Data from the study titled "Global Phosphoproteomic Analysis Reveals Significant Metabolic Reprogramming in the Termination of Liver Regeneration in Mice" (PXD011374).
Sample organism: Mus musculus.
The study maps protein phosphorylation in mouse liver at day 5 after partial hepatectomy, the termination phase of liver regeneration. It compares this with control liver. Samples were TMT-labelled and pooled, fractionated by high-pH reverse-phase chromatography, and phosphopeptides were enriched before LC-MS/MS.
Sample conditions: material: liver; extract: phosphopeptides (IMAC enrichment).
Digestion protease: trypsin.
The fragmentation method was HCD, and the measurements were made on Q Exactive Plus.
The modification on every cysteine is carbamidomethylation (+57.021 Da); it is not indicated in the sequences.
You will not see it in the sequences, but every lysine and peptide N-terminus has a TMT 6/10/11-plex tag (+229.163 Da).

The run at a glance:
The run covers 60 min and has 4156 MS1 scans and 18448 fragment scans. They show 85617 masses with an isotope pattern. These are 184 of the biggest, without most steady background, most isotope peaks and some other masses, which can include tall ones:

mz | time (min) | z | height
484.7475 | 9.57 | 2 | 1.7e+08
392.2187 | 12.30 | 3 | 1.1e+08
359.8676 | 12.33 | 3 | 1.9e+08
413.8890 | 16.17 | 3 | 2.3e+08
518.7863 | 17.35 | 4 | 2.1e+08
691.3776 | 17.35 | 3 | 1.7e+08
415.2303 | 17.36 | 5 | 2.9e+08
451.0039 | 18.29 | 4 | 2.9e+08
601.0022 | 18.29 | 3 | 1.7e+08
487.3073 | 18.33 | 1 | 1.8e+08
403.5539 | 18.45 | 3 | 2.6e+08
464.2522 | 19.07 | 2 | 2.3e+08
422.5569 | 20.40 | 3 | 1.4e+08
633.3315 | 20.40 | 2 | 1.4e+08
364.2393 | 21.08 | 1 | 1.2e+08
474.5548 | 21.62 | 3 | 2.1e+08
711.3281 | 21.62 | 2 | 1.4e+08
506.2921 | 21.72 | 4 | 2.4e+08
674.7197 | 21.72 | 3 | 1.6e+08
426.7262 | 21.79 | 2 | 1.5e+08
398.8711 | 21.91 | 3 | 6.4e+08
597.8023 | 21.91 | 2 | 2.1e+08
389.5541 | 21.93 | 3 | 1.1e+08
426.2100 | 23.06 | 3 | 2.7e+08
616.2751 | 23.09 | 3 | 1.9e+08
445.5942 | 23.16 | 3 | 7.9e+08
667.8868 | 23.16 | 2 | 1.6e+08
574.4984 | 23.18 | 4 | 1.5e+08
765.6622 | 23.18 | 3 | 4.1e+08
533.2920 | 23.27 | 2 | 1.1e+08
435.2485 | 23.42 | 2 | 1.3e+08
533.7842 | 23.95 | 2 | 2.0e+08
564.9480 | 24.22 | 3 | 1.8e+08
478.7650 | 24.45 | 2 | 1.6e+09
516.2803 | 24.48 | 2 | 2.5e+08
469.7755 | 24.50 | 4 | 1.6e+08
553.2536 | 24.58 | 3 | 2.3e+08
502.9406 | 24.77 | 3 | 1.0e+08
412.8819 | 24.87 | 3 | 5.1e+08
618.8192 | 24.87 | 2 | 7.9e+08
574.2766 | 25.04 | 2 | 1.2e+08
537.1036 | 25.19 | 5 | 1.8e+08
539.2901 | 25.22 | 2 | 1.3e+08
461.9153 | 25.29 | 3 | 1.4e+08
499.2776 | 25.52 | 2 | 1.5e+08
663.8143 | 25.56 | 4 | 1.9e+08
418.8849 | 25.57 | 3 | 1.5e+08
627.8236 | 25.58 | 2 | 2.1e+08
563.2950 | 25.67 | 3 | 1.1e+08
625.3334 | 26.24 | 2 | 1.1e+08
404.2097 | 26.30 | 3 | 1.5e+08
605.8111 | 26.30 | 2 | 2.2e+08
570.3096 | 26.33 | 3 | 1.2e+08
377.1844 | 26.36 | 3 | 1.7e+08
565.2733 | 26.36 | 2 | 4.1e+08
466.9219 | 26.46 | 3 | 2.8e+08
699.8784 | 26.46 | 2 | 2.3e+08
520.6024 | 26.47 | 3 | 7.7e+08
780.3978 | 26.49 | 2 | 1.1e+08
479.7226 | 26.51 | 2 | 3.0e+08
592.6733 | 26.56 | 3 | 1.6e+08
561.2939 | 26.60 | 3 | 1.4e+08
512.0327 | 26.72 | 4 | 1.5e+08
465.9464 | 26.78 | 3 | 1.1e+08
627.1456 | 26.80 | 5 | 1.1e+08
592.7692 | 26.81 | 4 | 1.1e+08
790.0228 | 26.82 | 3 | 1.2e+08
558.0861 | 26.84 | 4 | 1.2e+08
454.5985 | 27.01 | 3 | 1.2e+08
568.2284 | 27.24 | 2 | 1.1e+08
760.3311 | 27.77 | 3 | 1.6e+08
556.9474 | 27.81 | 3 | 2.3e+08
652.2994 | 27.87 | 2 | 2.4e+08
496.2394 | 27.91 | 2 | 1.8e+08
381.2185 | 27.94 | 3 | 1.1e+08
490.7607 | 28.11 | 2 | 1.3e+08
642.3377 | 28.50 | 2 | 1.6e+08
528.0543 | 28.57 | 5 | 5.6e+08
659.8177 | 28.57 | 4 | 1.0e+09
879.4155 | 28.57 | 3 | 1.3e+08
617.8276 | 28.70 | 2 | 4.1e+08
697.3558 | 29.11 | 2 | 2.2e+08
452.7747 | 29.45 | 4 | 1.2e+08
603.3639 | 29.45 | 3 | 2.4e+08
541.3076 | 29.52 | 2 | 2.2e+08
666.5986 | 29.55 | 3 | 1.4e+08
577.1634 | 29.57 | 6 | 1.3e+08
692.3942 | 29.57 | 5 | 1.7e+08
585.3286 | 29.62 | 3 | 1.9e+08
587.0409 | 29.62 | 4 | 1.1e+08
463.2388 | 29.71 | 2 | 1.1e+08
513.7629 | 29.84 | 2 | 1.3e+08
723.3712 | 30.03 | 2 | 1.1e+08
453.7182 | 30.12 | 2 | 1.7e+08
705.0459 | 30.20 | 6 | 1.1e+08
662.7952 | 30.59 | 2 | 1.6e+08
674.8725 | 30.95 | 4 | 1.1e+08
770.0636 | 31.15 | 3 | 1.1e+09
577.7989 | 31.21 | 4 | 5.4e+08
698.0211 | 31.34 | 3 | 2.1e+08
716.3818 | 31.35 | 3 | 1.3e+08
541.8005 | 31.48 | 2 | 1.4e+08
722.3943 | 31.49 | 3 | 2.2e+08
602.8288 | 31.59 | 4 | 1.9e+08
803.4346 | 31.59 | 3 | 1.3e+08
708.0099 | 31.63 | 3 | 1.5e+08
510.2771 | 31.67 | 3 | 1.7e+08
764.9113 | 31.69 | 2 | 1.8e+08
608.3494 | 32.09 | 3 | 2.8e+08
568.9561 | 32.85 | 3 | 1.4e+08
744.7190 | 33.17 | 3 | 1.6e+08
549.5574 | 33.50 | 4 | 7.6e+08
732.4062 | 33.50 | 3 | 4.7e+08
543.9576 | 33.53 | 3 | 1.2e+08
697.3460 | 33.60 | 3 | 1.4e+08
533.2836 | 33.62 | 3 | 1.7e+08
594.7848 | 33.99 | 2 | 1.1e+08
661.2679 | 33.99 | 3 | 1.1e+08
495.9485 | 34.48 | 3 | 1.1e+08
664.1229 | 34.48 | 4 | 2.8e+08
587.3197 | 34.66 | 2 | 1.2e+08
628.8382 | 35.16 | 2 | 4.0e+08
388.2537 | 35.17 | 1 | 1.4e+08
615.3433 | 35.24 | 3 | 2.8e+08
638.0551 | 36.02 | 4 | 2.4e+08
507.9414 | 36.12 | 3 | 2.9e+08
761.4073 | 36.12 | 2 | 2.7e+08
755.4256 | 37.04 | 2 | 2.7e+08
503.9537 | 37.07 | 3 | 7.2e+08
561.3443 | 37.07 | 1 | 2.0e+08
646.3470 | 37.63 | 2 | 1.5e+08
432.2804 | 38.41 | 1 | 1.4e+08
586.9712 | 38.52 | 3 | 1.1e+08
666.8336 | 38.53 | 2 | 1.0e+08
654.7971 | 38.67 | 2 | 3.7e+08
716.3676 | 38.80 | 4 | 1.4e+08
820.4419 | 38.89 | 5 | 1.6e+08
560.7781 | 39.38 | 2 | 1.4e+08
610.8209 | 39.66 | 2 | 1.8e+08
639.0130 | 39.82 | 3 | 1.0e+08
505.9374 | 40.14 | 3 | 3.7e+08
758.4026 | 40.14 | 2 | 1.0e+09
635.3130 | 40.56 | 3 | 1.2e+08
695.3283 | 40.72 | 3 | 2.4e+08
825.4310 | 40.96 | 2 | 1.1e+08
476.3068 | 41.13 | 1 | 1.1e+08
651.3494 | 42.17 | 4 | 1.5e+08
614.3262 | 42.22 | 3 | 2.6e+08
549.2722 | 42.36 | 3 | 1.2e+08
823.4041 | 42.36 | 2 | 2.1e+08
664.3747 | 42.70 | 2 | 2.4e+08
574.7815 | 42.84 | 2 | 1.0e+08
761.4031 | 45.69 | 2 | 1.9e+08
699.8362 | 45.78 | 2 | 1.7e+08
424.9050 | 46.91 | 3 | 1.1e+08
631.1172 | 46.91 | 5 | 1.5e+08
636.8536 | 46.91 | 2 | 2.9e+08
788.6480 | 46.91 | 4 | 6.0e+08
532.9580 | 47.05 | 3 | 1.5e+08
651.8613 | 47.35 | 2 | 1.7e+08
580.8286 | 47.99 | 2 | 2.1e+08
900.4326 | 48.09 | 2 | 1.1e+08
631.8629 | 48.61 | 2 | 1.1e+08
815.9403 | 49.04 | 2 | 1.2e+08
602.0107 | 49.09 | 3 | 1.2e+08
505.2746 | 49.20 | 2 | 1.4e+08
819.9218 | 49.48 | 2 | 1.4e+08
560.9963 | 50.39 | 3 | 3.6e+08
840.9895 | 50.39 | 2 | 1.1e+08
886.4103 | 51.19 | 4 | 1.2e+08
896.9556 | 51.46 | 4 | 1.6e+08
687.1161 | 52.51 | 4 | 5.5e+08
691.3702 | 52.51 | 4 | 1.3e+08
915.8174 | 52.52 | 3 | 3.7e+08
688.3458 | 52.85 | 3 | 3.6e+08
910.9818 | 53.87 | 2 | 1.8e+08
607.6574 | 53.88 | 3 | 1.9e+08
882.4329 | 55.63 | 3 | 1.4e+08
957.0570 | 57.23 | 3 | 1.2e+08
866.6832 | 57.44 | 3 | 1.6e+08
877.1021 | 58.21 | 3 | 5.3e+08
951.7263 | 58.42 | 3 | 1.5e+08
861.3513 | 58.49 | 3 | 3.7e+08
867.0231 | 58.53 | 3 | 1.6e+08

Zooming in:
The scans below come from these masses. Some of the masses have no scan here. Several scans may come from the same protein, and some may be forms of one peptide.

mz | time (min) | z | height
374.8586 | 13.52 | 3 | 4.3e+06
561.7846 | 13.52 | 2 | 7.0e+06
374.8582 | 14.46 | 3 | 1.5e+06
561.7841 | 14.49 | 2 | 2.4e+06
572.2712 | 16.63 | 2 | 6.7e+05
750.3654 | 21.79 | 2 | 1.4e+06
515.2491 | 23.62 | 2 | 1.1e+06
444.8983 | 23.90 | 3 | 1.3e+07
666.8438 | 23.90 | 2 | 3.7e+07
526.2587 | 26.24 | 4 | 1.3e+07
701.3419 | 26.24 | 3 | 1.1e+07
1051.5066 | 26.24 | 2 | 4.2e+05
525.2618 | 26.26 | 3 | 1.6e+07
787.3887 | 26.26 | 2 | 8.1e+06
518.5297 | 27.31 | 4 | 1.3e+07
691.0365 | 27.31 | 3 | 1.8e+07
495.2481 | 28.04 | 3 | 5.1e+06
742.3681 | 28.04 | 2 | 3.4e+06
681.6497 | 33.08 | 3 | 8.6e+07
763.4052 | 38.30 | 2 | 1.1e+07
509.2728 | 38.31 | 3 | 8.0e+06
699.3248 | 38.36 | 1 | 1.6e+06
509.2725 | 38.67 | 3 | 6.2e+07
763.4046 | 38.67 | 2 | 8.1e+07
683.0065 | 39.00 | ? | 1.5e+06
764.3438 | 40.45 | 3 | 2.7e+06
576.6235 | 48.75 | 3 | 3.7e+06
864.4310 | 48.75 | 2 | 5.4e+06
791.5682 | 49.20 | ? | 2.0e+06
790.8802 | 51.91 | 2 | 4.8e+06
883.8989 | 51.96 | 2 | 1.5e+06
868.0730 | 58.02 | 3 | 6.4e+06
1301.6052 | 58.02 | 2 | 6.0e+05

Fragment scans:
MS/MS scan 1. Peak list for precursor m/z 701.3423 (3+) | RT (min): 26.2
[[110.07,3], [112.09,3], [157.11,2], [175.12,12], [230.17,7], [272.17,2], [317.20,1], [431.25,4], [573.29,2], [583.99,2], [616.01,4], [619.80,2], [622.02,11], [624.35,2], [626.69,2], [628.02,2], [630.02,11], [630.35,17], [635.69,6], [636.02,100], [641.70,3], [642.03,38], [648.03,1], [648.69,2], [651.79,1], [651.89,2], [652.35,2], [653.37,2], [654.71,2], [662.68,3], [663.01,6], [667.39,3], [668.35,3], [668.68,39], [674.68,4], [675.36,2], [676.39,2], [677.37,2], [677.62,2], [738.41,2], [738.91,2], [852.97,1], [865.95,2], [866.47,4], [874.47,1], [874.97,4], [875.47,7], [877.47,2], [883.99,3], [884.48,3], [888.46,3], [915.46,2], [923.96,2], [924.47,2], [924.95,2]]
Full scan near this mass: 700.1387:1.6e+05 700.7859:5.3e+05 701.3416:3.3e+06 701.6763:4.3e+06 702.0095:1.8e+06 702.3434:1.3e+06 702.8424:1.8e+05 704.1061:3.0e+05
Putative IDs:
1. SNPPS(ph)RKGS(ph)GFGHR, 90%
Source protein: Gap junction beta-1 protein (Gjb1, P28230)
Matched peaks:
  110.07 H immonium
  112.09 R-NH3 immonium
  157.11 y1-H2O
  175.12 y1
  230.17 cleaved tag
  317.20 b1
  431.25 b2
  573.29 y5
  668.68 precursor-H3PO4^3+
  915.46 b13-H3PO4^2+

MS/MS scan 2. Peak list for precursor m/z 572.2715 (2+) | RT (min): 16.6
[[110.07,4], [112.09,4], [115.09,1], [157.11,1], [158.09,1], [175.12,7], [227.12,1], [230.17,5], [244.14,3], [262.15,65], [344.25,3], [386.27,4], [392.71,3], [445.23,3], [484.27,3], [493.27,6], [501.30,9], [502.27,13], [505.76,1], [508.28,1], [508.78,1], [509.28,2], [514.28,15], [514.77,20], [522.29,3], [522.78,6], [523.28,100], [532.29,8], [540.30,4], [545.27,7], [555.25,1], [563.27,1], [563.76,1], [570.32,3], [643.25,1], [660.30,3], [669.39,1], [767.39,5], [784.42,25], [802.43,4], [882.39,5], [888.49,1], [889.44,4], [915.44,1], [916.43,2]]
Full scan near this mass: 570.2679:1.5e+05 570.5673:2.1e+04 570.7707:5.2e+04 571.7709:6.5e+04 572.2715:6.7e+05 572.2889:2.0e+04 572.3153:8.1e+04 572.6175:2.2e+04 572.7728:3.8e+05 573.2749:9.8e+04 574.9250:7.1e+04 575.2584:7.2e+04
Putative IDs:
1. RDS(ph)VDSR, 99%
Source protein: Transcription elongation factor A protein 3 (Tcea3, P23881)
Matched peaks:
  112.09 R-NH3 immonium
  157.11 y1-H2O
  158.09 y1-NH3
  175.12 y1
  230.17 cleaved tag
  244.14 y2-H2O
  262.15 y2
  386.27 b1
  392.71 b5-H3PO4^2+
  501.30 b2
  523.28 precursor-H3PO4^2+
  545.27 y5-H3PO4
  563.76 precursor-NH3^2+
  570.32 b3-H3PO4
  660.30 y6-H3PO4
  669.39 b4-H3PO4
  784.42 b5-H3PO4
  882.39 b5

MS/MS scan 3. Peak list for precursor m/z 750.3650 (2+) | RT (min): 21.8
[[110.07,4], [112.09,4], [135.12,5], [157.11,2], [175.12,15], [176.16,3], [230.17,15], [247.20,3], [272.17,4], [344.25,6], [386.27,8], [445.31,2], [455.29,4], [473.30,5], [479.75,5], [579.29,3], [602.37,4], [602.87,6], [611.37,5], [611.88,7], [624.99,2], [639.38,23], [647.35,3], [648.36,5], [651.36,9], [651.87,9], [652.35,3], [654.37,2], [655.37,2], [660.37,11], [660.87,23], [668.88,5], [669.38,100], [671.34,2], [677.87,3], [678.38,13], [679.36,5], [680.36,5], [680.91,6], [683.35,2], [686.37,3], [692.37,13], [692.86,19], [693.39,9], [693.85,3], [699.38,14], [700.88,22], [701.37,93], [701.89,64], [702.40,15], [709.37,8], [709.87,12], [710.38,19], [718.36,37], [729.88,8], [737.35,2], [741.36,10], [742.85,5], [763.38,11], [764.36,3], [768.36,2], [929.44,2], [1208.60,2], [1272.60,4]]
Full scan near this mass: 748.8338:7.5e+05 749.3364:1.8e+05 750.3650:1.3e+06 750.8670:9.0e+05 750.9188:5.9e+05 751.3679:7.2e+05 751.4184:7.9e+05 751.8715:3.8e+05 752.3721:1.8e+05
Putative IDs:
1. RSPS(ph)PM(ox)GTSVR, 75%
2. RS(ph)PSPM(ox)GTSVR, 10%
Source protein: Pleckstrin homology-like domain family B member 2 (Phldb2, Q8K1N2)
Matched peaks, assuming the first:
  112.09 R-NH3 immonium
  157.11 y1-H2O
  175.12 y1
  230.17 cleaved tag
  386.27 b1
  445.31 a2
  455.29 b2-H2O
  473.30 b2
  639.38 b4-H3PO4
  699.38 y7-CH4SO
  701.37 precursor-H3PO4^2+
  718.36 precursor-CH4SO^2+
  737.35 b4
  741.36 precursor-H2O^2+
  763.38 y7
  929.44 y9-H3PO4

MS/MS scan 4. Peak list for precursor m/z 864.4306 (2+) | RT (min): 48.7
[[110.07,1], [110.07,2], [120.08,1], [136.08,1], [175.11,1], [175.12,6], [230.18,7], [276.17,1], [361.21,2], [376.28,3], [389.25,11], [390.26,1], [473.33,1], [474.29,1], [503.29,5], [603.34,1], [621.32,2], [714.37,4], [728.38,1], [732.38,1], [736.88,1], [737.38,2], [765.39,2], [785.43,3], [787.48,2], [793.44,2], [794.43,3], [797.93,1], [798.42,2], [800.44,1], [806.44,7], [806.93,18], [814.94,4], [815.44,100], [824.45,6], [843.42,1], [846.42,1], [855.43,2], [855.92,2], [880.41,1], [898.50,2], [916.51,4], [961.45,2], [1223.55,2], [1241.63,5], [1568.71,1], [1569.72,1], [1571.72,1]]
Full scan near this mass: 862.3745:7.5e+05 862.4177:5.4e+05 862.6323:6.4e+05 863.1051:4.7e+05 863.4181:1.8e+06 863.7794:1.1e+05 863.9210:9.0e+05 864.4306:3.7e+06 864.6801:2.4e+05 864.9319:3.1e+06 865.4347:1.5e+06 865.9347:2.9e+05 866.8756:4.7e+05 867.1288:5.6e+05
Putative IDs:
1. GSRS(ph)DELLGDLTR, 55%
2. GS(ph)RSDELLGDLTR, 35%
Source protein: Pleckstrin homology-like domain family B member 2 (Phldb2, Q8K1N2)
Matched peaks, assuming the first:
  389.25 y3
  621.32 b10-H3PO4^2+
  714.37 b5-H3PO4
  728.38 b12-H3PO4^2+
  787.48 y7
  815.44 precursor-H3PO4^2+
  843.42 b6-H3PO4
  855.43 precursor-H2O^2+
  855.92 precursor-NH3^2+
  898.50 y8-H2O
  916.51 y8
  1241.63 b10-H3PO4

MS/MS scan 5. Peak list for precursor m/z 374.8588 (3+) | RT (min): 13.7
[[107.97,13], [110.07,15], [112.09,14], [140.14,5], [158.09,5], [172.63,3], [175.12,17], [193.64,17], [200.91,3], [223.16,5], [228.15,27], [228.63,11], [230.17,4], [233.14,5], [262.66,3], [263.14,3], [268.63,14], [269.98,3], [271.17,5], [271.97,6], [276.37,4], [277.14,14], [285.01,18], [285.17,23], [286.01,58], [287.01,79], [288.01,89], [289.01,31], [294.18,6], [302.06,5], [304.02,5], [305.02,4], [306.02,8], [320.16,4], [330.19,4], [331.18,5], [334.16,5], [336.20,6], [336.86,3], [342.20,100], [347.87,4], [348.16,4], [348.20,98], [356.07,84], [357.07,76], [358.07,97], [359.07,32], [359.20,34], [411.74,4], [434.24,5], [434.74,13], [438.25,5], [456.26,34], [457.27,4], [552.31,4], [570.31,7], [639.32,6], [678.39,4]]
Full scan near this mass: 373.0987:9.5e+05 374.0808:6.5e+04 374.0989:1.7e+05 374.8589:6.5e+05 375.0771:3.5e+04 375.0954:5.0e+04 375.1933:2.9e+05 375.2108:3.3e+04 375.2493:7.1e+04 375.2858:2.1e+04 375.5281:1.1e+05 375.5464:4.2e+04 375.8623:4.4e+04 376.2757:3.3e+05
Putative IDs:
1. RS(ph)NPPSR, 99%
Source protein: Gap junction beta-1 protein (Gjb1, P28230)
Matched peaks:
  112.09 R-NH3 immonium
  158.09 y1-NH3
  175.12 y1
  193.64 b1^2+
  228.15 b2-H3PO4^2+
  228.63 y4^2+
  230.17 cleaved tag
  268.63 b2-NH3^2+
  277.14 b2^2+
  285.17 b3-H3PO4^2+
  320.16 y6-H3PO4^2+
  334.16 b3^2+
  342.20 precursor-H3PO4^3+
  359.20 y3
  456.26 y4
  639.32 a3

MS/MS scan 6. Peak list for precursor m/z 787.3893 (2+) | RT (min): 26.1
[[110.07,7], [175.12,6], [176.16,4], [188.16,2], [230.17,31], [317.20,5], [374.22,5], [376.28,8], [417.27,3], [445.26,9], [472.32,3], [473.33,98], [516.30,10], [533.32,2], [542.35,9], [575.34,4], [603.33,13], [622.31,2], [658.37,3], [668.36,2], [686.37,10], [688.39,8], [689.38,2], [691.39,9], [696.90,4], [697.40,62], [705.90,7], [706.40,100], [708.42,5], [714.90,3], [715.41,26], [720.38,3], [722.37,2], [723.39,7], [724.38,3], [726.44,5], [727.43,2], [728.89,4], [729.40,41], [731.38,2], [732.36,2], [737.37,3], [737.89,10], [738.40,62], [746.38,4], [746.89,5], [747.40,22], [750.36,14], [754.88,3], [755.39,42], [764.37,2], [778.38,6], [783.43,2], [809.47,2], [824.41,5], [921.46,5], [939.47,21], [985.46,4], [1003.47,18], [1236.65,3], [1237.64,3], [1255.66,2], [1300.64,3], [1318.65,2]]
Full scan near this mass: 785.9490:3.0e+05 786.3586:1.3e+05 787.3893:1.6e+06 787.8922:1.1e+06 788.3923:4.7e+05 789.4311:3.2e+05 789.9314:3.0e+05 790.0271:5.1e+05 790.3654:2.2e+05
Putative IDs:
1. SGAASM(ox)PSS(ph)PK, 95%
Source protein: Pleckstrin homology-like domain family B member 2 (Phldb2, Q8K1N2)
Matched peaks:
  230.17 cleaved tag
  317.20 b1
  374.22 b2
  376.28 y1
  417.27 a3
  445.26 b3
  473.33 y2
  516.30 b4
  542.35 y3-H3PO4
  575.34 a5
  603.33 b5
  622.31 y3-H2O
  686.37 b6-CH4SO
  722.37 a6
  726.44 y5-H3PO4
  732.36 b6-H2O
  738.40 precursor-H3PO4^2+
  750.36 b6
  755.39 precursor-CH4SO^2+
  778.38 precursor-H2O^2+
  824.41 y5
  1003.47 b9-H3PO4

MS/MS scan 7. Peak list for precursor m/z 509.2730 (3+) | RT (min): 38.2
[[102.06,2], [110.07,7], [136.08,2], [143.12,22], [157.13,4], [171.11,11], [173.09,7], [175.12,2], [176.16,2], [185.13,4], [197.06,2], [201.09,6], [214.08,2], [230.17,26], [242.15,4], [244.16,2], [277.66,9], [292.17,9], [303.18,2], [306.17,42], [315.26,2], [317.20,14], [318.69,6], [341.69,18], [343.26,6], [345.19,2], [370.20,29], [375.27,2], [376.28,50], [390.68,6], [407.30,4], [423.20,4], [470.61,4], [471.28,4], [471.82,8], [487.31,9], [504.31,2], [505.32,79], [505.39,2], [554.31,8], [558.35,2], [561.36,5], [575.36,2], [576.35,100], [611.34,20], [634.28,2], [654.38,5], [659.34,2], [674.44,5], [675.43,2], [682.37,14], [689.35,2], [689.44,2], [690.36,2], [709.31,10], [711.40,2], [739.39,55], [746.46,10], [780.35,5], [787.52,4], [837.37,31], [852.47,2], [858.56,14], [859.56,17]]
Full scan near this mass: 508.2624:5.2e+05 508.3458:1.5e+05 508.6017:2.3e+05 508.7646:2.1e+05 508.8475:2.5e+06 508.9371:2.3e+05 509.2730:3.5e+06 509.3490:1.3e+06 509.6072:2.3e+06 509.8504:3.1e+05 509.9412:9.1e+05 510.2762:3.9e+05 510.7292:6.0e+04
Putative IDs:
1. SPGT(ph)GAGLAEK, 95%
Source protein: Gap junction beta-1 protein (Gjb1, P28230)
Matched peaks:
  102.06 E immonium
  143.12 internal-GL-CO
  157.13 internal-LA-CO
  171.11 internal-GL
  173.09 internal-AE-CO
  185.13 internal-LA
  201.09 internal-AE
  230.17 cleaved tag
  242.15 internal-AGL
  244.16 y2-H2O^2+
  317.20 b1
  376.28 y1
  471.28 b3
  487.31 y2-H2O
  505.32 y2
  554.31 b4-H3PO4
  558.35 y3-H2O
  576.35 y3
  611.34 b5-H3PO4
  634.28 b4-H2O
  682.37 b6-H3PO4
  689.44 y4
  709.31 b5
  739.39 b7-H3PO4
  746.46 y5
  780.35 b6
  837.37 b7
  852.47 b8-H3PO4

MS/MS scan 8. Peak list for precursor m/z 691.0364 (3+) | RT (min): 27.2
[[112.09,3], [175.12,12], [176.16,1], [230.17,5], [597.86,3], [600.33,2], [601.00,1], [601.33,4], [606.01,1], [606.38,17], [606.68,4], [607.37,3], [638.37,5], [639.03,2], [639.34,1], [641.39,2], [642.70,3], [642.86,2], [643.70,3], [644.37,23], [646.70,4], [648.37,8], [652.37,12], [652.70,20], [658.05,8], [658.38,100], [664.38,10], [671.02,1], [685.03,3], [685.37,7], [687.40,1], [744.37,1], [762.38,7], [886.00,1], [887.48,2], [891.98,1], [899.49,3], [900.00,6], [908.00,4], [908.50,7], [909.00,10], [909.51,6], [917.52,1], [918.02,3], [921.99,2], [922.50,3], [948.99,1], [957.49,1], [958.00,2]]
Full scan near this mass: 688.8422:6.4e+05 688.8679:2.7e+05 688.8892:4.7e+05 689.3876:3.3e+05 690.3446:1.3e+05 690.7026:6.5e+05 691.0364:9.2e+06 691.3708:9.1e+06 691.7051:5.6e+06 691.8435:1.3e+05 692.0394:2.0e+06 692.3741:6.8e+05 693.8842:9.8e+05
Putative IDs:
1. SSTTSS(ph)PKRPSLER, 30%
2. S(ph)STTSSPKRPSLER, 10%
3. SS(ph)TTSSPKRPSLER, 5%
Source protein: Transcription elongation factor A protein 3 (Tcea3, P23881), if the peptide is right
Matched peaks, assuming the first:
  112.09 R-NH3 immonium
  175.12 y1
  230.17 cleaved tag
  597.86 y8-NH3^2+
  601.33 y5
  606.38 y8^2+
  658.38 precursor-H3PO4^3+
  685.03 precursor-H2O^3+
  685.37 precursor-NH3^3+
  762.38 b6-H3PO4
  900.00 b13-H3PO4^2+
  948.99 b13^2+

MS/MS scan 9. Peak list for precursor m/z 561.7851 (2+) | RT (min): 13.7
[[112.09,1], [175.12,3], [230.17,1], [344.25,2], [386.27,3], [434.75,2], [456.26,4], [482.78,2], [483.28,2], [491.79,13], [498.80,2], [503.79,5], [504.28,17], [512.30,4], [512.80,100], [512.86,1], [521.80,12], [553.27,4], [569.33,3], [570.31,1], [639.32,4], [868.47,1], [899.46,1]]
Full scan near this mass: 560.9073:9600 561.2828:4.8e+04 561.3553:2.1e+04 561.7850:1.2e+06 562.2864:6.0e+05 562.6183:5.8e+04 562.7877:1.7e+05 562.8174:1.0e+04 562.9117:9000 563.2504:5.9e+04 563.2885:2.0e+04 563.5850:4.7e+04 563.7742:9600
Putative IDs:
1. RS(ph)NPPSR, 99%
Source protein: Gap junction beta-1 protein (Gjb1, P28230)
Matched peaks:
  112.09 R-NH3 immonium
  175.12 y1
  230.17 cleaved tag
  386.27 b1
  456.26 y4
  512.80 precursor-H3PO4^2+
  553.27 b2
  569.33 b3-H3PO4
  570.31 y5
  639.32 a3

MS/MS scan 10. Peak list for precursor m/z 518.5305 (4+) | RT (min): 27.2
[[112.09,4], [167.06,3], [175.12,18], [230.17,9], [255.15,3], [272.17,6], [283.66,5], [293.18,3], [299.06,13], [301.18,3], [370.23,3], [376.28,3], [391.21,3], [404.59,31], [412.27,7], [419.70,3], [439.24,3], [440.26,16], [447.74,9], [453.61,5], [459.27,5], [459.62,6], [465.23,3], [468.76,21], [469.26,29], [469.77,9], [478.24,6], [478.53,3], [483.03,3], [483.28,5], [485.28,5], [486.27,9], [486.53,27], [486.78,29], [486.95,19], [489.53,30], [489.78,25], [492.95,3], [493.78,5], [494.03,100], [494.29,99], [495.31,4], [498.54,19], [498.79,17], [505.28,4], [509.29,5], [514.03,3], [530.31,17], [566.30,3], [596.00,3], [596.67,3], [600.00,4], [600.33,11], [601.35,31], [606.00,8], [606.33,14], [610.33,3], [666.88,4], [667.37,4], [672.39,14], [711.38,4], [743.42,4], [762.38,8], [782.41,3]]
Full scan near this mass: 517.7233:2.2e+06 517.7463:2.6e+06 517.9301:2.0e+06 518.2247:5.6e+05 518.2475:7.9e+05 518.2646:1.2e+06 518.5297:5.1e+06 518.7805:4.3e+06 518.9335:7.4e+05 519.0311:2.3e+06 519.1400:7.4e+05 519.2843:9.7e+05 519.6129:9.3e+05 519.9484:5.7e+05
Putative IDs:
1. SSTTSS(ph)PKRPSLER, 50%
2. SSTTSSPKRPS(ph)LER, 25%
3. SSTTS(ph)SPKRPSLER, 10%
Source protein: Transcription elongation factor A protein 3 (Tcea3, P23881)
Matched peaks, assuming the first:
  112.09 R-NH3 immonium
  175.12 y1
  230.17 cleaved tag
  404.59 y8^3+
  486.27 y4-H2O
  494.03 precursor-H3PO4^4+
  494.29 precursor-H3PO4^4+ iso1
  505.28 b3
  514.03 precursor-H2O^4+
  606.33 b4
  762.38 b6-H3PO4

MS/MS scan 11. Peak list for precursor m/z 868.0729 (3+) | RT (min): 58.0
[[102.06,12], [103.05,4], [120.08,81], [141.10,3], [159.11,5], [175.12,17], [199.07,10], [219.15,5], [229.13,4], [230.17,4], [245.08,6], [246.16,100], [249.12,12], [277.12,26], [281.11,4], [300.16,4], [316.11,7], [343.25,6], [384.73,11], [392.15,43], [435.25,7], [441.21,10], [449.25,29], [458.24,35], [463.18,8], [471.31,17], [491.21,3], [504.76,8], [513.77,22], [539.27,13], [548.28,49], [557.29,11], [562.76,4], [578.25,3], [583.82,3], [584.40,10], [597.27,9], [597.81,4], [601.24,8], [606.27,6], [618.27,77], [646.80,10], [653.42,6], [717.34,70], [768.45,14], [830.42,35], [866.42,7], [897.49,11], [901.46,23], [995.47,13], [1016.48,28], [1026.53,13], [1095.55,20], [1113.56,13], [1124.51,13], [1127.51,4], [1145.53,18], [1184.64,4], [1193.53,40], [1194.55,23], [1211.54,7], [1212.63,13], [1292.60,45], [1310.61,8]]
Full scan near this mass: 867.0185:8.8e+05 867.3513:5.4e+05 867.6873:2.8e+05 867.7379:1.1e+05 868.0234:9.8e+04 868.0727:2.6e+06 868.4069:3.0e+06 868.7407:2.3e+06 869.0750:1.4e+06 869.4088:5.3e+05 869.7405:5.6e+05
Putative IDs:
1. LQLS(ph)DEESVFEDALVCPDAR, 99%
Source protein: Pleckstrin homology-like domain family B member 2 (Phldb2, Q8K1N2)
Matched peaks:
  102.06 E immonium
  120.08 F immonium
  175.12 y1
  229.13 y2-NH3
  230.17 cleaved tag
  245.08 internal-DE
  246.16 y2
  249.12 internal-FE-CO
  277.12 internal-FE
  300.16 internal-DAL
  316.11 internal-EDA
  343.25 b1
  392.15 internal-FED
  441.21 y4-NH3
  458.24 y4
  463.18 internal-FEDA
  471.31 b2
  491.21 internal-VFED
  584.40 b3
  601.24 y5-NH3
  618.27 y5
  646.80 y11^2+
  653.42 b4-H3PO4
  717.34 y6
  768.45 b5-H3PO4
  830.42 y7
  866.42 b5
  897.49 b6-H3PO4
  901.46 y8
  995.47 b6
  1016.48 y9
  1026.53 b7-H3PO4
  1113.56 b8-H3PO4
  1124.51 b7
  1127.51 y10-H2O
  1145.53 y10
  1193.53 b8-H2O
  1211.54 b8
  1212.63 b9-H3PO4
  1292.60 y11
  1310.61 b9

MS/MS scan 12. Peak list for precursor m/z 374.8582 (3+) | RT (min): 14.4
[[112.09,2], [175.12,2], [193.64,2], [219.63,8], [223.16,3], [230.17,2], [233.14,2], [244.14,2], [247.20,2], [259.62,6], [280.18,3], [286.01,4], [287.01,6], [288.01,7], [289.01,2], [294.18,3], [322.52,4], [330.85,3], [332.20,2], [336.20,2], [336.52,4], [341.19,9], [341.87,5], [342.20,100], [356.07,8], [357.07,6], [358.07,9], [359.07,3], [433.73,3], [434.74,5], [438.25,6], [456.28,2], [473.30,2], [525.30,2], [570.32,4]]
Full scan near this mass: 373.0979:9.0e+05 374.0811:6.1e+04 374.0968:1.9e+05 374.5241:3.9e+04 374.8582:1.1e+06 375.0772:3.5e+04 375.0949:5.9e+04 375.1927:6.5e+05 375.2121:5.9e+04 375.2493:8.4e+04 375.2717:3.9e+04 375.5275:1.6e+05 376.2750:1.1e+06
Putative IDs:
1. RSNPPS(ph)R, 99%
Source protein: Gap junction beta-1 protein (Gjb1, P28230)
Matched peaks:
  112.09 R-NH3 immonium
  175.12 y1
  193.64 b1^2+
  219.63 y4-H3PO4^2+
  230.17 cleaved tag
  244.14 y2-H3PO4
  294.18 b3^2+
  341.19 y3-H3PO4
  342.20 precursor-H3PO4^3+
  438.25 y4-H3PO4
  456.28 b2-NH3
  473.30 b2
  570.32 b3-NH3

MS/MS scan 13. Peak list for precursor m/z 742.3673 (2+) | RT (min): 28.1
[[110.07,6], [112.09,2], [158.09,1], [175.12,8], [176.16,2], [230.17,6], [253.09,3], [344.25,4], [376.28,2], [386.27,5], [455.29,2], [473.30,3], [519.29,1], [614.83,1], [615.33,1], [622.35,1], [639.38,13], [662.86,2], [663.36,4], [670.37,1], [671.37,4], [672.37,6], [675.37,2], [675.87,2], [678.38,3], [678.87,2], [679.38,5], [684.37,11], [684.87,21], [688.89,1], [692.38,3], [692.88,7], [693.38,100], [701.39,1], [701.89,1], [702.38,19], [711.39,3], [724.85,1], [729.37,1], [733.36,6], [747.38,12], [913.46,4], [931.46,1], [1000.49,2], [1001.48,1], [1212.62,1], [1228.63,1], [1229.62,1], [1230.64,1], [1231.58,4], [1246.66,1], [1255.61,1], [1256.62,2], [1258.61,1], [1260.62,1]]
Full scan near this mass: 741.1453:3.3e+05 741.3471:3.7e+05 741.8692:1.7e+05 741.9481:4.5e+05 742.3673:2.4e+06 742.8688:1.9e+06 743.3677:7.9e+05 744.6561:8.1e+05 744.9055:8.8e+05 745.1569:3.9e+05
Putative IDs:
1. RSPS(ph)PMGTSVR, 90%
2. RS(ph)PSPMGTSVR, 5%
Source protein: Pleckstrin homology-like domain family B member 2 (Phldb2, Q8K1N2)
Matched peaks, assuming the first:
  112.09 R-NH3 immonium
  158.09 y1-NH3
  175.12 y1
  230.17 cleaved tag
  386.27 b1
  455.29 b2-H2O
  473.30 b2
  519.29 y5
  639.38 b4-H3PO4
  693.38 precursor-H3PO4^2+
  729.37 y7-H2O
  733.36 precursor-H2O^2+
  747.38 y7
  913.46 y9-H3PO4
  1000.49 y10-H3PO4

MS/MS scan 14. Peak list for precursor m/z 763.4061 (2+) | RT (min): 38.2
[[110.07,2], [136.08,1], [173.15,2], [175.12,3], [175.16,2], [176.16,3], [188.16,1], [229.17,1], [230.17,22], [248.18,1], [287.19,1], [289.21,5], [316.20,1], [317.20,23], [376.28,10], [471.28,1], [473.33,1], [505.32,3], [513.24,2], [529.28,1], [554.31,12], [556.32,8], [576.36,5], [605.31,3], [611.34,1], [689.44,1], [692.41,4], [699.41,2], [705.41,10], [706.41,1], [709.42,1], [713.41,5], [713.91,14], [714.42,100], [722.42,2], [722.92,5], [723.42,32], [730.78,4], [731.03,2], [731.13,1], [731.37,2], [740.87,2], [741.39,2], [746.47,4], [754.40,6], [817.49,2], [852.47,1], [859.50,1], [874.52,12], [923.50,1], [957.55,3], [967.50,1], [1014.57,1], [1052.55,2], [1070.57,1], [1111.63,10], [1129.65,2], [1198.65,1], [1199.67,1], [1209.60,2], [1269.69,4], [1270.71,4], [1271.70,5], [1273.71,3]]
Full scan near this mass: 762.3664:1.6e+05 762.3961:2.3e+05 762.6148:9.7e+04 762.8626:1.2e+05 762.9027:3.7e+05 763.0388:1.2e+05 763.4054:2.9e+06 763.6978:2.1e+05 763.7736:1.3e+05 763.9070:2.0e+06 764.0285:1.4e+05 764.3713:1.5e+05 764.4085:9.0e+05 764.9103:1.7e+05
Same neutral mass as scan 7, in a different charge state and at about the same time. The peaks in common include that scan's b1, b3, y1, y2, y3, y4 and y5.
Putative IDs:
1. SPGT(ph)GAGLAEK, 99%
Source protein: Gap junction beta-1 protein (Gjb1, P28230)
Matched peaks:
  230.17 cleaved tag
  289.21 a1
  317.20 b1
  376.28 y1
  471.28 b3
  505.32 y2
  554.31 b4-H3PO4
  556.32 y10-H3PO4^2+
  576.36 y3
  605.31 y10^2+
  611.34 b5-H3PO4
  689.44 y4
  714.42 precursor-H3PO4^2+
  746.47 y5
  754.40 precursor-H2O^2+
  817.49 y6
  852.47 b8-H3PO4
  874.52 y7
  957.55 y8-H3PO4
  1014.57 y9-H3PO4
  1052.55 b10-H3PO4
  1111.63 y10-H3PO4
  1209.60 y10

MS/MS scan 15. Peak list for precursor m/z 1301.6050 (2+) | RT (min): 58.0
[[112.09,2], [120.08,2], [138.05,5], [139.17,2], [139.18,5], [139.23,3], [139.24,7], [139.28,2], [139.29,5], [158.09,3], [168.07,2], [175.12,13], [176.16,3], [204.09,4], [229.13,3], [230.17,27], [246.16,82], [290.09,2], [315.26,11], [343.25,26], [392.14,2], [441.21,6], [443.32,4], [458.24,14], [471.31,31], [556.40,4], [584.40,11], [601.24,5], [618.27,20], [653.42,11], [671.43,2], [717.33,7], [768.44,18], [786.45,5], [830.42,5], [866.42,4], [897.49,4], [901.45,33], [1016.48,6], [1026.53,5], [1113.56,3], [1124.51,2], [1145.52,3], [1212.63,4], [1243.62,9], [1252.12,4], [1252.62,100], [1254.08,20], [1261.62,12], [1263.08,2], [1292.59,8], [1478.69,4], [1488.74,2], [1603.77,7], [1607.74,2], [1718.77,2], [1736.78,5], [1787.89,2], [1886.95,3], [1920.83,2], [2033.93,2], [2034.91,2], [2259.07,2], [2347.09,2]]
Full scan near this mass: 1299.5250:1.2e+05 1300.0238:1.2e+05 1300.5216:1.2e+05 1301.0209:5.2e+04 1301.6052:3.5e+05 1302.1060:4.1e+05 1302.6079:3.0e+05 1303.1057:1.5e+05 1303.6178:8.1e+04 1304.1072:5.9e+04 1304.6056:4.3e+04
The same neutral mass as scan 11, in a different charge state and at about the same time. Recurring here: scan 11's y4, y5, y6, y7, y8, y9, y10 and y11.
Putative IDs:
1. LQLS(ph)DEESVFEDALVCPDAR, 99%
Source protein: Pleckstrin homology-like domain family B member 2 (Phldb2, Q8K1N2)
Matched peaks:
  112.09 R-NH3 immonium
  120.08 F immonium
  158.09 y1-NH3
  175.12 y1
  229.13 y2-NH3
  230.17 cleaved tag
  246.16 y2
  315.26 a1
  343.25 b1
  392.14 internal-FED
  441.21 y4-NH3
  443.32 a2
  458.24 y4
  471.31 b2
  556.40 a3
  584.40 b3
  601.24 y5-NH3
  618.27 y5
  653.42 b4-H3PO4
  717.33 y6
  768.44 b5-H3PO4
  830.42 y7
  866.42 b5
  897.49 b6-H3PO4
  901.45 y8
  1016.48 y9
  1026.53 b7-H3PO4
  1113.56 b8-H3PO4
  1124.51 b7
  1145.52 y10
  1212.63 b9-H3PO4
  1252.62 precursor-H3PO4^2+
  1292.59 y11
  1478.69 y13
  1488.74 b11-H3PO4
  1603.77 b12-H3PO4
  1607.74 y14
  1718.77 y15-H2O
  1736.78 y15
  1787.89 b14-H3PO4
  1886.95 b15-H3PO4
  1920.83 y17-H3PO4
  2259.07 b18-H3PO4

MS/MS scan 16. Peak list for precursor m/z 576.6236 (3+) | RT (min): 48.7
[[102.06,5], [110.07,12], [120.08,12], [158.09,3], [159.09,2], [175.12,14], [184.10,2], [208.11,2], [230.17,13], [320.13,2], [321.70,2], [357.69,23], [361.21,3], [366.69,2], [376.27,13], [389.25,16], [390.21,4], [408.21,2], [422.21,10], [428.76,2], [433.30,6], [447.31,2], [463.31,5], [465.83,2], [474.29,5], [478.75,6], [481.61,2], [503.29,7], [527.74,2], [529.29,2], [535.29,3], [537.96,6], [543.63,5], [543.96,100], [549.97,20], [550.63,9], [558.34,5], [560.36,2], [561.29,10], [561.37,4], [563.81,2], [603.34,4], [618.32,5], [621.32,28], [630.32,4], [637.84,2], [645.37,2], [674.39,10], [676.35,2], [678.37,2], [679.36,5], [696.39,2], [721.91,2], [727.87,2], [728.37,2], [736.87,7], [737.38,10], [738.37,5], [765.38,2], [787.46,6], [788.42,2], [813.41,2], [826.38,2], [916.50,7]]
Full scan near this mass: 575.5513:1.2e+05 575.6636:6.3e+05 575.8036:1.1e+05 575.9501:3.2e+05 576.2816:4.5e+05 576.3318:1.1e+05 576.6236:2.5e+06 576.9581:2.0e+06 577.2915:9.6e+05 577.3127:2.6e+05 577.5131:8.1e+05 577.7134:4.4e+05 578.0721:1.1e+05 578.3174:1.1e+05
Putative IDs:
1. GS(ph)RSDELLGDLTR, 60%
2. GSRS(ph)DELLGDLTR, 35%
Source protein: Pleckstrin homology-like domain family B member 2 (Phldb2, Q8K1N2)
Matched peaks, assuming the first:
  102.06 E immonium
  158.09 y1-NH3
  175.12 y1
  230.17 cleaved tag
  357.69 b5-H3PO4^2+
  389.25 y3
  422.21 b6-H3PO4^2+
  478.75 b7-H3PO4^2+
  527.74 b7^2+
  535.29 b8-H3PO4^2+
  543.96 precursor-H3PO4^3+
  561.29 y5
  563.81 b9-H3PO4^2+
  621.32 b10-H3PO4^2+
  637.84 y11^2+
  674.39 y6
  728.37 b12-H3PO4^2+
  787.46 y7
  916.50 y8

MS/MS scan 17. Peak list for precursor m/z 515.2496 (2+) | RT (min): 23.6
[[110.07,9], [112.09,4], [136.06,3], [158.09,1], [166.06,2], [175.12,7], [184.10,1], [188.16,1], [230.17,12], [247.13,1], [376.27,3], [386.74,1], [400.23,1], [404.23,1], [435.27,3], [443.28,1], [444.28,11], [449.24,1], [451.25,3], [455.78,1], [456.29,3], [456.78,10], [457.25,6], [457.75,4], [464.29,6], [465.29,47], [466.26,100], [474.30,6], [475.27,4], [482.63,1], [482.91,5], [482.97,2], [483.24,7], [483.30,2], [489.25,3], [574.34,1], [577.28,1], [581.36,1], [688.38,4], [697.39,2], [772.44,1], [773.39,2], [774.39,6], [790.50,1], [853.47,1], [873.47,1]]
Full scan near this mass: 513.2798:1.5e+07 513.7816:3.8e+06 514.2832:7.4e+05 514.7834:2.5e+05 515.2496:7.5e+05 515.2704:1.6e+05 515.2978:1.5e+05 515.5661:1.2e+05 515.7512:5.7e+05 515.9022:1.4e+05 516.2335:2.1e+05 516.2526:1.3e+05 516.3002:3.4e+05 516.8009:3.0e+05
Putative IDs:
1. SSLGNS(ph)R, 95%
Source protein: Pleckstrin homology-like domain family B member 2 (Phldb2, Q8K1N2)
Matched peaks:
  112.09 R-NH3 immonium
  158.09 y1-NH3
  175.12 y1
  230.17 cleaved tag
  404.23 b2
  466.26 precursor-H3PO4^2+
  574.34 b4
  688.38 b5

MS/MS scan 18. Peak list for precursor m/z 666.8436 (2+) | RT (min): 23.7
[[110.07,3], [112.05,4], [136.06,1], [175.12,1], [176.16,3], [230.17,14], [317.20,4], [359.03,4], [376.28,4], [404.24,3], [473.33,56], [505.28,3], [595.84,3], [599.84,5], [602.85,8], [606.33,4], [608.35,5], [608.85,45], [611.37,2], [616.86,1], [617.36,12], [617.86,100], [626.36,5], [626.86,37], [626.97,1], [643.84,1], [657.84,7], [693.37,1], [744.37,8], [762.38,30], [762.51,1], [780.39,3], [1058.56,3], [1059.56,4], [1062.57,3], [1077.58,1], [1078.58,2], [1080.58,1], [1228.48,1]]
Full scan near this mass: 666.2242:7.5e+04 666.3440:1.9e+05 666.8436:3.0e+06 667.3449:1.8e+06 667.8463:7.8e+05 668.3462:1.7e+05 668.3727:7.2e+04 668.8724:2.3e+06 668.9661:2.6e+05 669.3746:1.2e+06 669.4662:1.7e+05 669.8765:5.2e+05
Putative IDs:
1. SSTTSS(ph)PK, 98%
Source protein: Transcription elongation factor A protein 3 (Tcea3, P23881)
Matched peaks:
  230.17 cleaved tag
  317.20 b1
  376.28 y1
  404.24 b2
  473.33 y2
  505.28 b3
  606.33 b4
  617.86 precursor-H3PO4^2+
  657.84 precursor-H2O^2+
  693.37 b5
  762.38 b6-H3PO4

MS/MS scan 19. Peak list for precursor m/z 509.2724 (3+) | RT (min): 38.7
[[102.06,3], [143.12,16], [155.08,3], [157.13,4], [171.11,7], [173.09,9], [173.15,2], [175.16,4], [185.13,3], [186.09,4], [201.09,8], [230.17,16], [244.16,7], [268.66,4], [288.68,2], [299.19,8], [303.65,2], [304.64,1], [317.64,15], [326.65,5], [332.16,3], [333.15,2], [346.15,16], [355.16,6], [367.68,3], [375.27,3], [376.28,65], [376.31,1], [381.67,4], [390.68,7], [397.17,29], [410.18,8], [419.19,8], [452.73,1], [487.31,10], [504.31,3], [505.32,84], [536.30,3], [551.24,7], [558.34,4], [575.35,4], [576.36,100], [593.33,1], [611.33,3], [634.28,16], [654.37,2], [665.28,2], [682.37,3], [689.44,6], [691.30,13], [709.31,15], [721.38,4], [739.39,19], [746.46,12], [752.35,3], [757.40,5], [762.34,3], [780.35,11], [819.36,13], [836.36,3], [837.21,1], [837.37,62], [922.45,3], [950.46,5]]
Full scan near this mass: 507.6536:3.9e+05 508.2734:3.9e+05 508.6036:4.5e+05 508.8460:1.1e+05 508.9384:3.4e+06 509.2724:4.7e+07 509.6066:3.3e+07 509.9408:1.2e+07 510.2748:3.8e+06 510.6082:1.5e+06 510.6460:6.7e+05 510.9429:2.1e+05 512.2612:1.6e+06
Same precursor as scan 7. A modification may sit on another residue here, which would move the fragments between the two sites. The peaks in common include that scan's b5, b6, b7, y1, y2, y3, y4 and y5.
Putative IDs:
1. S(ph)PGTGAGLAEK, 99%
Source protein: Gap junction beta-1 protein (Gjb1, P28230)
Matched peaks:
  102.06 E immonium
  143.12 internal-GL-CO
  155.08 internal-PG
  157.13 internal-LA-CO
  171.11 internal-GL
  173.09 internal-AE-CO
  185.13 internal-LA
  186.09 internal-GAG
  201.09 internal-AE
  230.17 cleaved tag
  244.16 y2-H2O^2+
  288.68 y3^2+
  376.28 y1
  397.17 b1
  487.31 y2-H2O
  505.32 y2
  551.24 b3
  558.34 y3-H2O
  576.36 y3
  611.33 b5-H3PO4
  634.28 b4-H2O
  682.37 b6-H3PO4
  689.44 y4
  691.30 b5-H2O
  709.31 b5
  739.39 b7-H3PO4
  746.46 y5
  752.35 a6
  762.34 b6-H2O
  780.35 b6
  819.36 b7-H2O
  837.37 b7
  950.46 b8

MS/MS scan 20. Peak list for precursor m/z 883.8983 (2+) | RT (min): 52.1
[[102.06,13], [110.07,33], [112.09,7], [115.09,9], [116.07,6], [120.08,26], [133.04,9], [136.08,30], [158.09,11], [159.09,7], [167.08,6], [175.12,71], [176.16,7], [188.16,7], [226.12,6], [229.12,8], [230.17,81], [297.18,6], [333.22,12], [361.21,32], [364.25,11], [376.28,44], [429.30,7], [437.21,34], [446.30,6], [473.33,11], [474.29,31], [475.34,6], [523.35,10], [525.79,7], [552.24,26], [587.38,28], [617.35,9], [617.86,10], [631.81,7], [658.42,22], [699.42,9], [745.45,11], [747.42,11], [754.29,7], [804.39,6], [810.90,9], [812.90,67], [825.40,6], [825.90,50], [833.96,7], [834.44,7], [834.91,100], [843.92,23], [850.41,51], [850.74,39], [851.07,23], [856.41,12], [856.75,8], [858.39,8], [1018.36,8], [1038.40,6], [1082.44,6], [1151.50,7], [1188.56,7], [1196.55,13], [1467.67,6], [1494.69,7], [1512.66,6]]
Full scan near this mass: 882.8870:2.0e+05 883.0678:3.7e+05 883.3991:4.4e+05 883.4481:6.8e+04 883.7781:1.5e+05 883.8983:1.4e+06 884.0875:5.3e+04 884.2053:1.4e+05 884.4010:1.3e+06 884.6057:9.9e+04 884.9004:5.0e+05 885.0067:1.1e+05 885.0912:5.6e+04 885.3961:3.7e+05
Putative IDs:
1. MLLASTS(ph)SDDFDR, 55%
2. MLLAST(ph)SSDDFDR, 25%
3. MLLAS(ph)TSSDDFDR, 10%
4. MLLASTSS(ph)DDFDR, 5%
Source protein: Pleckstrin homology-like domain family B member 2 (Phldb2, Q8K1N2)
Matched peaks, assuming the first:
  112.09 R-NH3 immonium
  120.08 F immonium
  158.09 y1-NH3
  175.12 y1
  230.17 cleaved tag
  333.22 a1
  361.21 b1
  437.21 y3
  446.30 a2
  474.29 b2
  552.24 y4
  587.38 b3
  658.42 b4
  745.45 b5
  754.29 y6
  834.91 precursor-H3PO4^2+
  1082.44 y10-H3PO4

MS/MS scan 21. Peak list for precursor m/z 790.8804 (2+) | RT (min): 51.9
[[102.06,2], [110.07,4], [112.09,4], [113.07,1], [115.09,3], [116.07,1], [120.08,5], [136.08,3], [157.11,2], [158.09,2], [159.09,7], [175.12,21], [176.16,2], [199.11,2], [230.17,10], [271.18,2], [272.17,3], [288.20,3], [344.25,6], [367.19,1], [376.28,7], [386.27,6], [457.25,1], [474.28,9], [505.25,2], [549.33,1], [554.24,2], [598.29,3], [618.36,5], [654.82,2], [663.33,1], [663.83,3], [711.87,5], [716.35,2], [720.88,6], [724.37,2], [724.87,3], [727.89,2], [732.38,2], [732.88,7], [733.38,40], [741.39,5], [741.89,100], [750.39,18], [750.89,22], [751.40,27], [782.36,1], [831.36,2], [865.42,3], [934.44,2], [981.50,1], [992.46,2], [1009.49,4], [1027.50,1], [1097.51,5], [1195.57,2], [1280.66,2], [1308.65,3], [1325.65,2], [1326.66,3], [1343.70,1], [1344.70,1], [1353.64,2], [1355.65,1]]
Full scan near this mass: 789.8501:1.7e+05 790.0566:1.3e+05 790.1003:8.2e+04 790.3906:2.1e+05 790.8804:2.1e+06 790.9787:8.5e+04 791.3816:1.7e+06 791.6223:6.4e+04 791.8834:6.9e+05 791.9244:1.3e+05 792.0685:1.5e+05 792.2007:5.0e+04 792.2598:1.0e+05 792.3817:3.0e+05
Putative IDs:
1. RYS(ph)DFEWLR, 99%
Source protein: Sorting nexin-3 (Snx3, O70492)
Matched peaks:
  102.06 E immonium
  112.09 R-NH3 immonium
  120.08 F immonium
  136.08 Y immonium
  157.11 y1-H2O
  158.09 y1-NH3
  159.09 W immonium
  175.12 y1
  230.17 cleaved tag
  271.18 y2-NH3
  288.20 y2
  367.19 b4-H3PO4^2+
  386.27 b1
  457.25 y3-NH3
  474.28 y3
  505.25 b6-H3PO4^2+
  549.33 b2
  554.24 b6^2+
  598.29 b7-H3PO4^2+
  618.36 b3-H3PO4
  732.38 y5-H2O
  733.38 b4-H3PO4
  741.89 precursor-H3PO4^2+
  750.39 y5
  782.36 precursor-NH3^2+
  831.36 b4
  865.42 y6
  934.44 y7-H3PO4
  1009.49 b6-H3PO4
  1097.51 y8-H3PO4
  1195.57 b7-H3PO4

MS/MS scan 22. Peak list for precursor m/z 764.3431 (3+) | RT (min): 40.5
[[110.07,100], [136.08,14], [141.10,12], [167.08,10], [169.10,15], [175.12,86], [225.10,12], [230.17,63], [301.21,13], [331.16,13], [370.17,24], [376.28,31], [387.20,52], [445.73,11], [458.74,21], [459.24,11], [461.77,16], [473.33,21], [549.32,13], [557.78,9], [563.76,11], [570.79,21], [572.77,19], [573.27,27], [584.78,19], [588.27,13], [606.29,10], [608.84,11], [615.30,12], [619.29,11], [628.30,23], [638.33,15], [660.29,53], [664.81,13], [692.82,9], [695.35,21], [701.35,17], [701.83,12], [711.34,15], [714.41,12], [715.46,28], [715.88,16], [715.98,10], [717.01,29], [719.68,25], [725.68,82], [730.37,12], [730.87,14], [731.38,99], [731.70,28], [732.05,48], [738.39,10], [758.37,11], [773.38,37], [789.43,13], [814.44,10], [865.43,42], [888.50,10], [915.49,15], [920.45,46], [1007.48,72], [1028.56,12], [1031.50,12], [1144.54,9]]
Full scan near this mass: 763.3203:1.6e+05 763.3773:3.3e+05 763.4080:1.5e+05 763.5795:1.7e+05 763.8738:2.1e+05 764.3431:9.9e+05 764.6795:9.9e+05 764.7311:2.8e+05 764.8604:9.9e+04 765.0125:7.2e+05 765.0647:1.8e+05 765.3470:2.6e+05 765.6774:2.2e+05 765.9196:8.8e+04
Putative IDs:
1. ASYSGTS(ph)PSHSFISGEPDR, 80%
2. ASYSGT(ph)SPSHSFISGEPDR, 20%
Source protein: Pleckstrin homology-like domain family B member 2 (Phldb2, Q8K1N2)
Matched peaks, assuming the first:
  110.07 H immonium
  136.08 Y immonium
  175.12 y1
  225.10 internal-SH
  230.17 cleaved tag
  301.21 b1
  370.17 y3-NH3
  387.20 y3
  572.77 y10^2+
  573.27 y5
  638.33 b4
  660.29 y6
  664.81 y12^2+
  695.35 b5
  773.38 y7
  865.43 b7-H3PO4
  920.45 y8
  1007.48 y9
  1144.54 y10

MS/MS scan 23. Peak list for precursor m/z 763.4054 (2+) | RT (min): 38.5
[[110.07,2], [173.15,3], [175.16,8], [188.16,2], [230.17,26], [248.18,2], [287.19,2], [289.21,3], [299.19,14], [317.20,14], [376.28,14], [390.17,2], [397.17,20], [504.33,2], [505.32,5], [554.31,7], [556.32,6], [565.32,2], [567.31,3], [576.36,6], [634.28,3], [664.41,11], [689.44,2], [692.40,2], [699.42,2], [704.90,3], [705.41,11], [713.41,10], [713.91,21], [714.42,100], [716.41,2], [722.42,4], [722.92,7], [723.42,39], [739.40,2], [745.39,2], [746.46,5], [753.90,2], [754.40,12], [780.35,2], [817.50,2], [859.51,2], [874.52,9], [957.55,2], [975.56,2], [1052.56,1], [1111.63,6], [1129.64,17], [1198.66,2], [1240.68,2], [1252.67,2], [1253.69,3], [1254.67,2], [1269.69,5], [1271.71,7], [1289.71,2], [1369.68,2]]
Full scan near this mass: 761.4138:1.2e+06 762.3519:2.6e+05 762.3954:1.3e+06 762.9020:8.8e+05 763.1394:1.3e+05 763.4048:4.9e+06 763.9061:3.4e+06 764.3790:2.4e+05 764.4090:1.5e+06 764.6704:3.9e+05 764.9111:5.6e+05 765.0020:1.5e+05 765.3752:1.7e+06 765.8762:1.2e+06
Same neutral mass as scan 19, at another charge and at about the same time. Recurring here: scan 19's b1, b6, y1, y2, y3, y4 and y5.
Putative IDs:
1. S(ph)PGTGAGLAEK, 99%
Source protein: Gap junction beta-1 protein (Gjb1, P28230)
Matched peaks:
  230.17 cleaved tag
  376.28 y1
  397.17 b1
  505.32 y2
  554.31 b4-H3PO4
  556.32 y10-H2O^2+
  565.32 y10^2+
  576.36 y3
  634.28 b4-H2O
  689.44 y4
  714.42 precursor-H3PO4^2+
  739.40 b7-H3PO4
  746.46 y5
  754.40 precursor-H2O^2+
  780.35 b6
  817.50 y6
  874.52 y7
  957.55 y8-H2O
  975.56 y8
  1052.56 b10-H3PO4
  1111.63 y10-H2O
  1129.64 y10

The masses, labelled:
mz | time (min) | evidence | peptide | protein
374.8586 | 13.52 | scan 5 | RS(ph)NPPSR | Gjb1
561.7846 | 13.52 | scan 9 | RS(ph)NPPSR | Gjb1
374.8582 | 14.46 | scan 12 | RSNPPS(ph)R | Gjb1
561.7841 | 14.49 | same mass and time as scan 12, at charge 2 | RSNPPS(ph)R | Gjb1
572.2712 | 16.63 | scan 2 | RDS(ph)VDSR | Tcea3
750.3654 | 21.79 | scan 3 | RSPS(ph)PM(ox)GTSVR (site uncertain) | Phldb2
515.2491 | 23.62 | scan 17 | SSLGNS(ph)R | Phldb2
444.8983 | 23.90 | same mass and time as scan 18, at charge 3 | SSTTSS(ph)PK | Tcea3
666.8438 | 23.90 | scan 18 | SSTTSS(ph)PK | Tcea3
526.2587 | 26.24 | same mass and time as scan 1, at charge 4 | SNPPS(ph)RKGS(ph)GFGHR | Gjb1
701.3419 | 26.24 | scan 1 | SNPPS(ph)RKGS(ph)GFGHR | Gjb1
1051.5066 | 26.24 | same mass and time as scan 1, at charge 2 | SNPPS(ph)RKGS(ph)GFGHR | Gjb1
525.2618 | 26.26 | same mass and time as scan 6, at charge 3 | SGAASM(ox)PSS(ph)PK | Phldb2
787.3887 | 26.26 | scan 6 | SGAASM(ox)PSS(ph)PK | Phldb2
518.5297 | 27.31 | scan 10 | SSTTSS(ph)PKRPSLER (site uncertain) | Tcea3
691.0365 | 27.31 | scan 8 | SSTTSS(ph)PKRPSLER (only a guess) | Tcea3, if the peptide is right
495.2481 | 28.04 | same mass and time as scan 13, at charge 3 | RSPS(ph)PMGTSVR (site uncertain) | Phldb2
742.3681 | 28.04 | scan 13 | RSPS(ph)PMGTSVR (site uncertain) | Phldb2
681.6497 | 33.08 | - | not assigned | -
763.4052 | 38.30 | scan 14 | SPGT(ph)GAGLAEK | Gjb1
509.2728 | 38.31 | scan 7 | SPGT(ph)GAGLAEK | Gjb1
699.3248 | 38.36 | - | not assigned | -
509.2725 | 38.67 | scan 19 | S(ph)PGTGAGLAEK | Gjb1
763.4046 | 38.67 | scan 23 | S(ph)PGTGAGLAEK | Gjb1
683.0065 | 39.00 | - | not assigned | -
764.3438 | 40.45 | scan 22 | ASYSGTS(ph)PSHSFISGEPDR (site uncertain) | Phldb2
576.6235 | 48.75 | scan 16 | GS(ph)RSDELLGDLTR (site uncertain) | Phldb2
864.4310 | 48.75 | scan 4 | GSRS(ph)DELLGDLTR (site uncertain) | Phldb2
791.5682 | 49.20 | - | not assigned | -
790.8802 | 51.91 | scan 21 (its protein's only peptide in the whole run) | RYS(ph)DFEWLR | Snx3 (rests on one peptide)
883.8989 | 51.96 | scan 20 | MLLASTS(ph)SDDFDR (site uncertain) | Phldb2
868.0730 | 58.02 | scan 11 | LQLS(ph)DEESVFEDALVCPDAR | Phldb2
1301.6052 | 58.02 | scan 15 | LQLS(ph)DEESVFEDALVCPDAR | Phldb2

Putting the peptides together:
- Scans 1, 5, 7, 9, 12, 14, 19 and 23: 3 peptides of Gap junction beta-1 protein (Gjb1, P28230). These scans cover residues 224-238 and 266-276 of its 283 residues.
- Scans 2, 10 and 18: 3 peptides of Transcription elongation factor A protein 3 (Tcea3, P23881). These scans cover residues 127-147 of its 347 residues. Scan 8 may belong here too.
- Scans 3, 4, 6, 11, 13, 15, 16, 17, 20 and 22: 7 peptides of Pleckstrin homology-like domain family B member 2 (Phldb2, Q8K1N2). These scans cover residues 70-80, 195-205, 275-281, 340-371, 483-502 and 533-545 of its 1249 residues.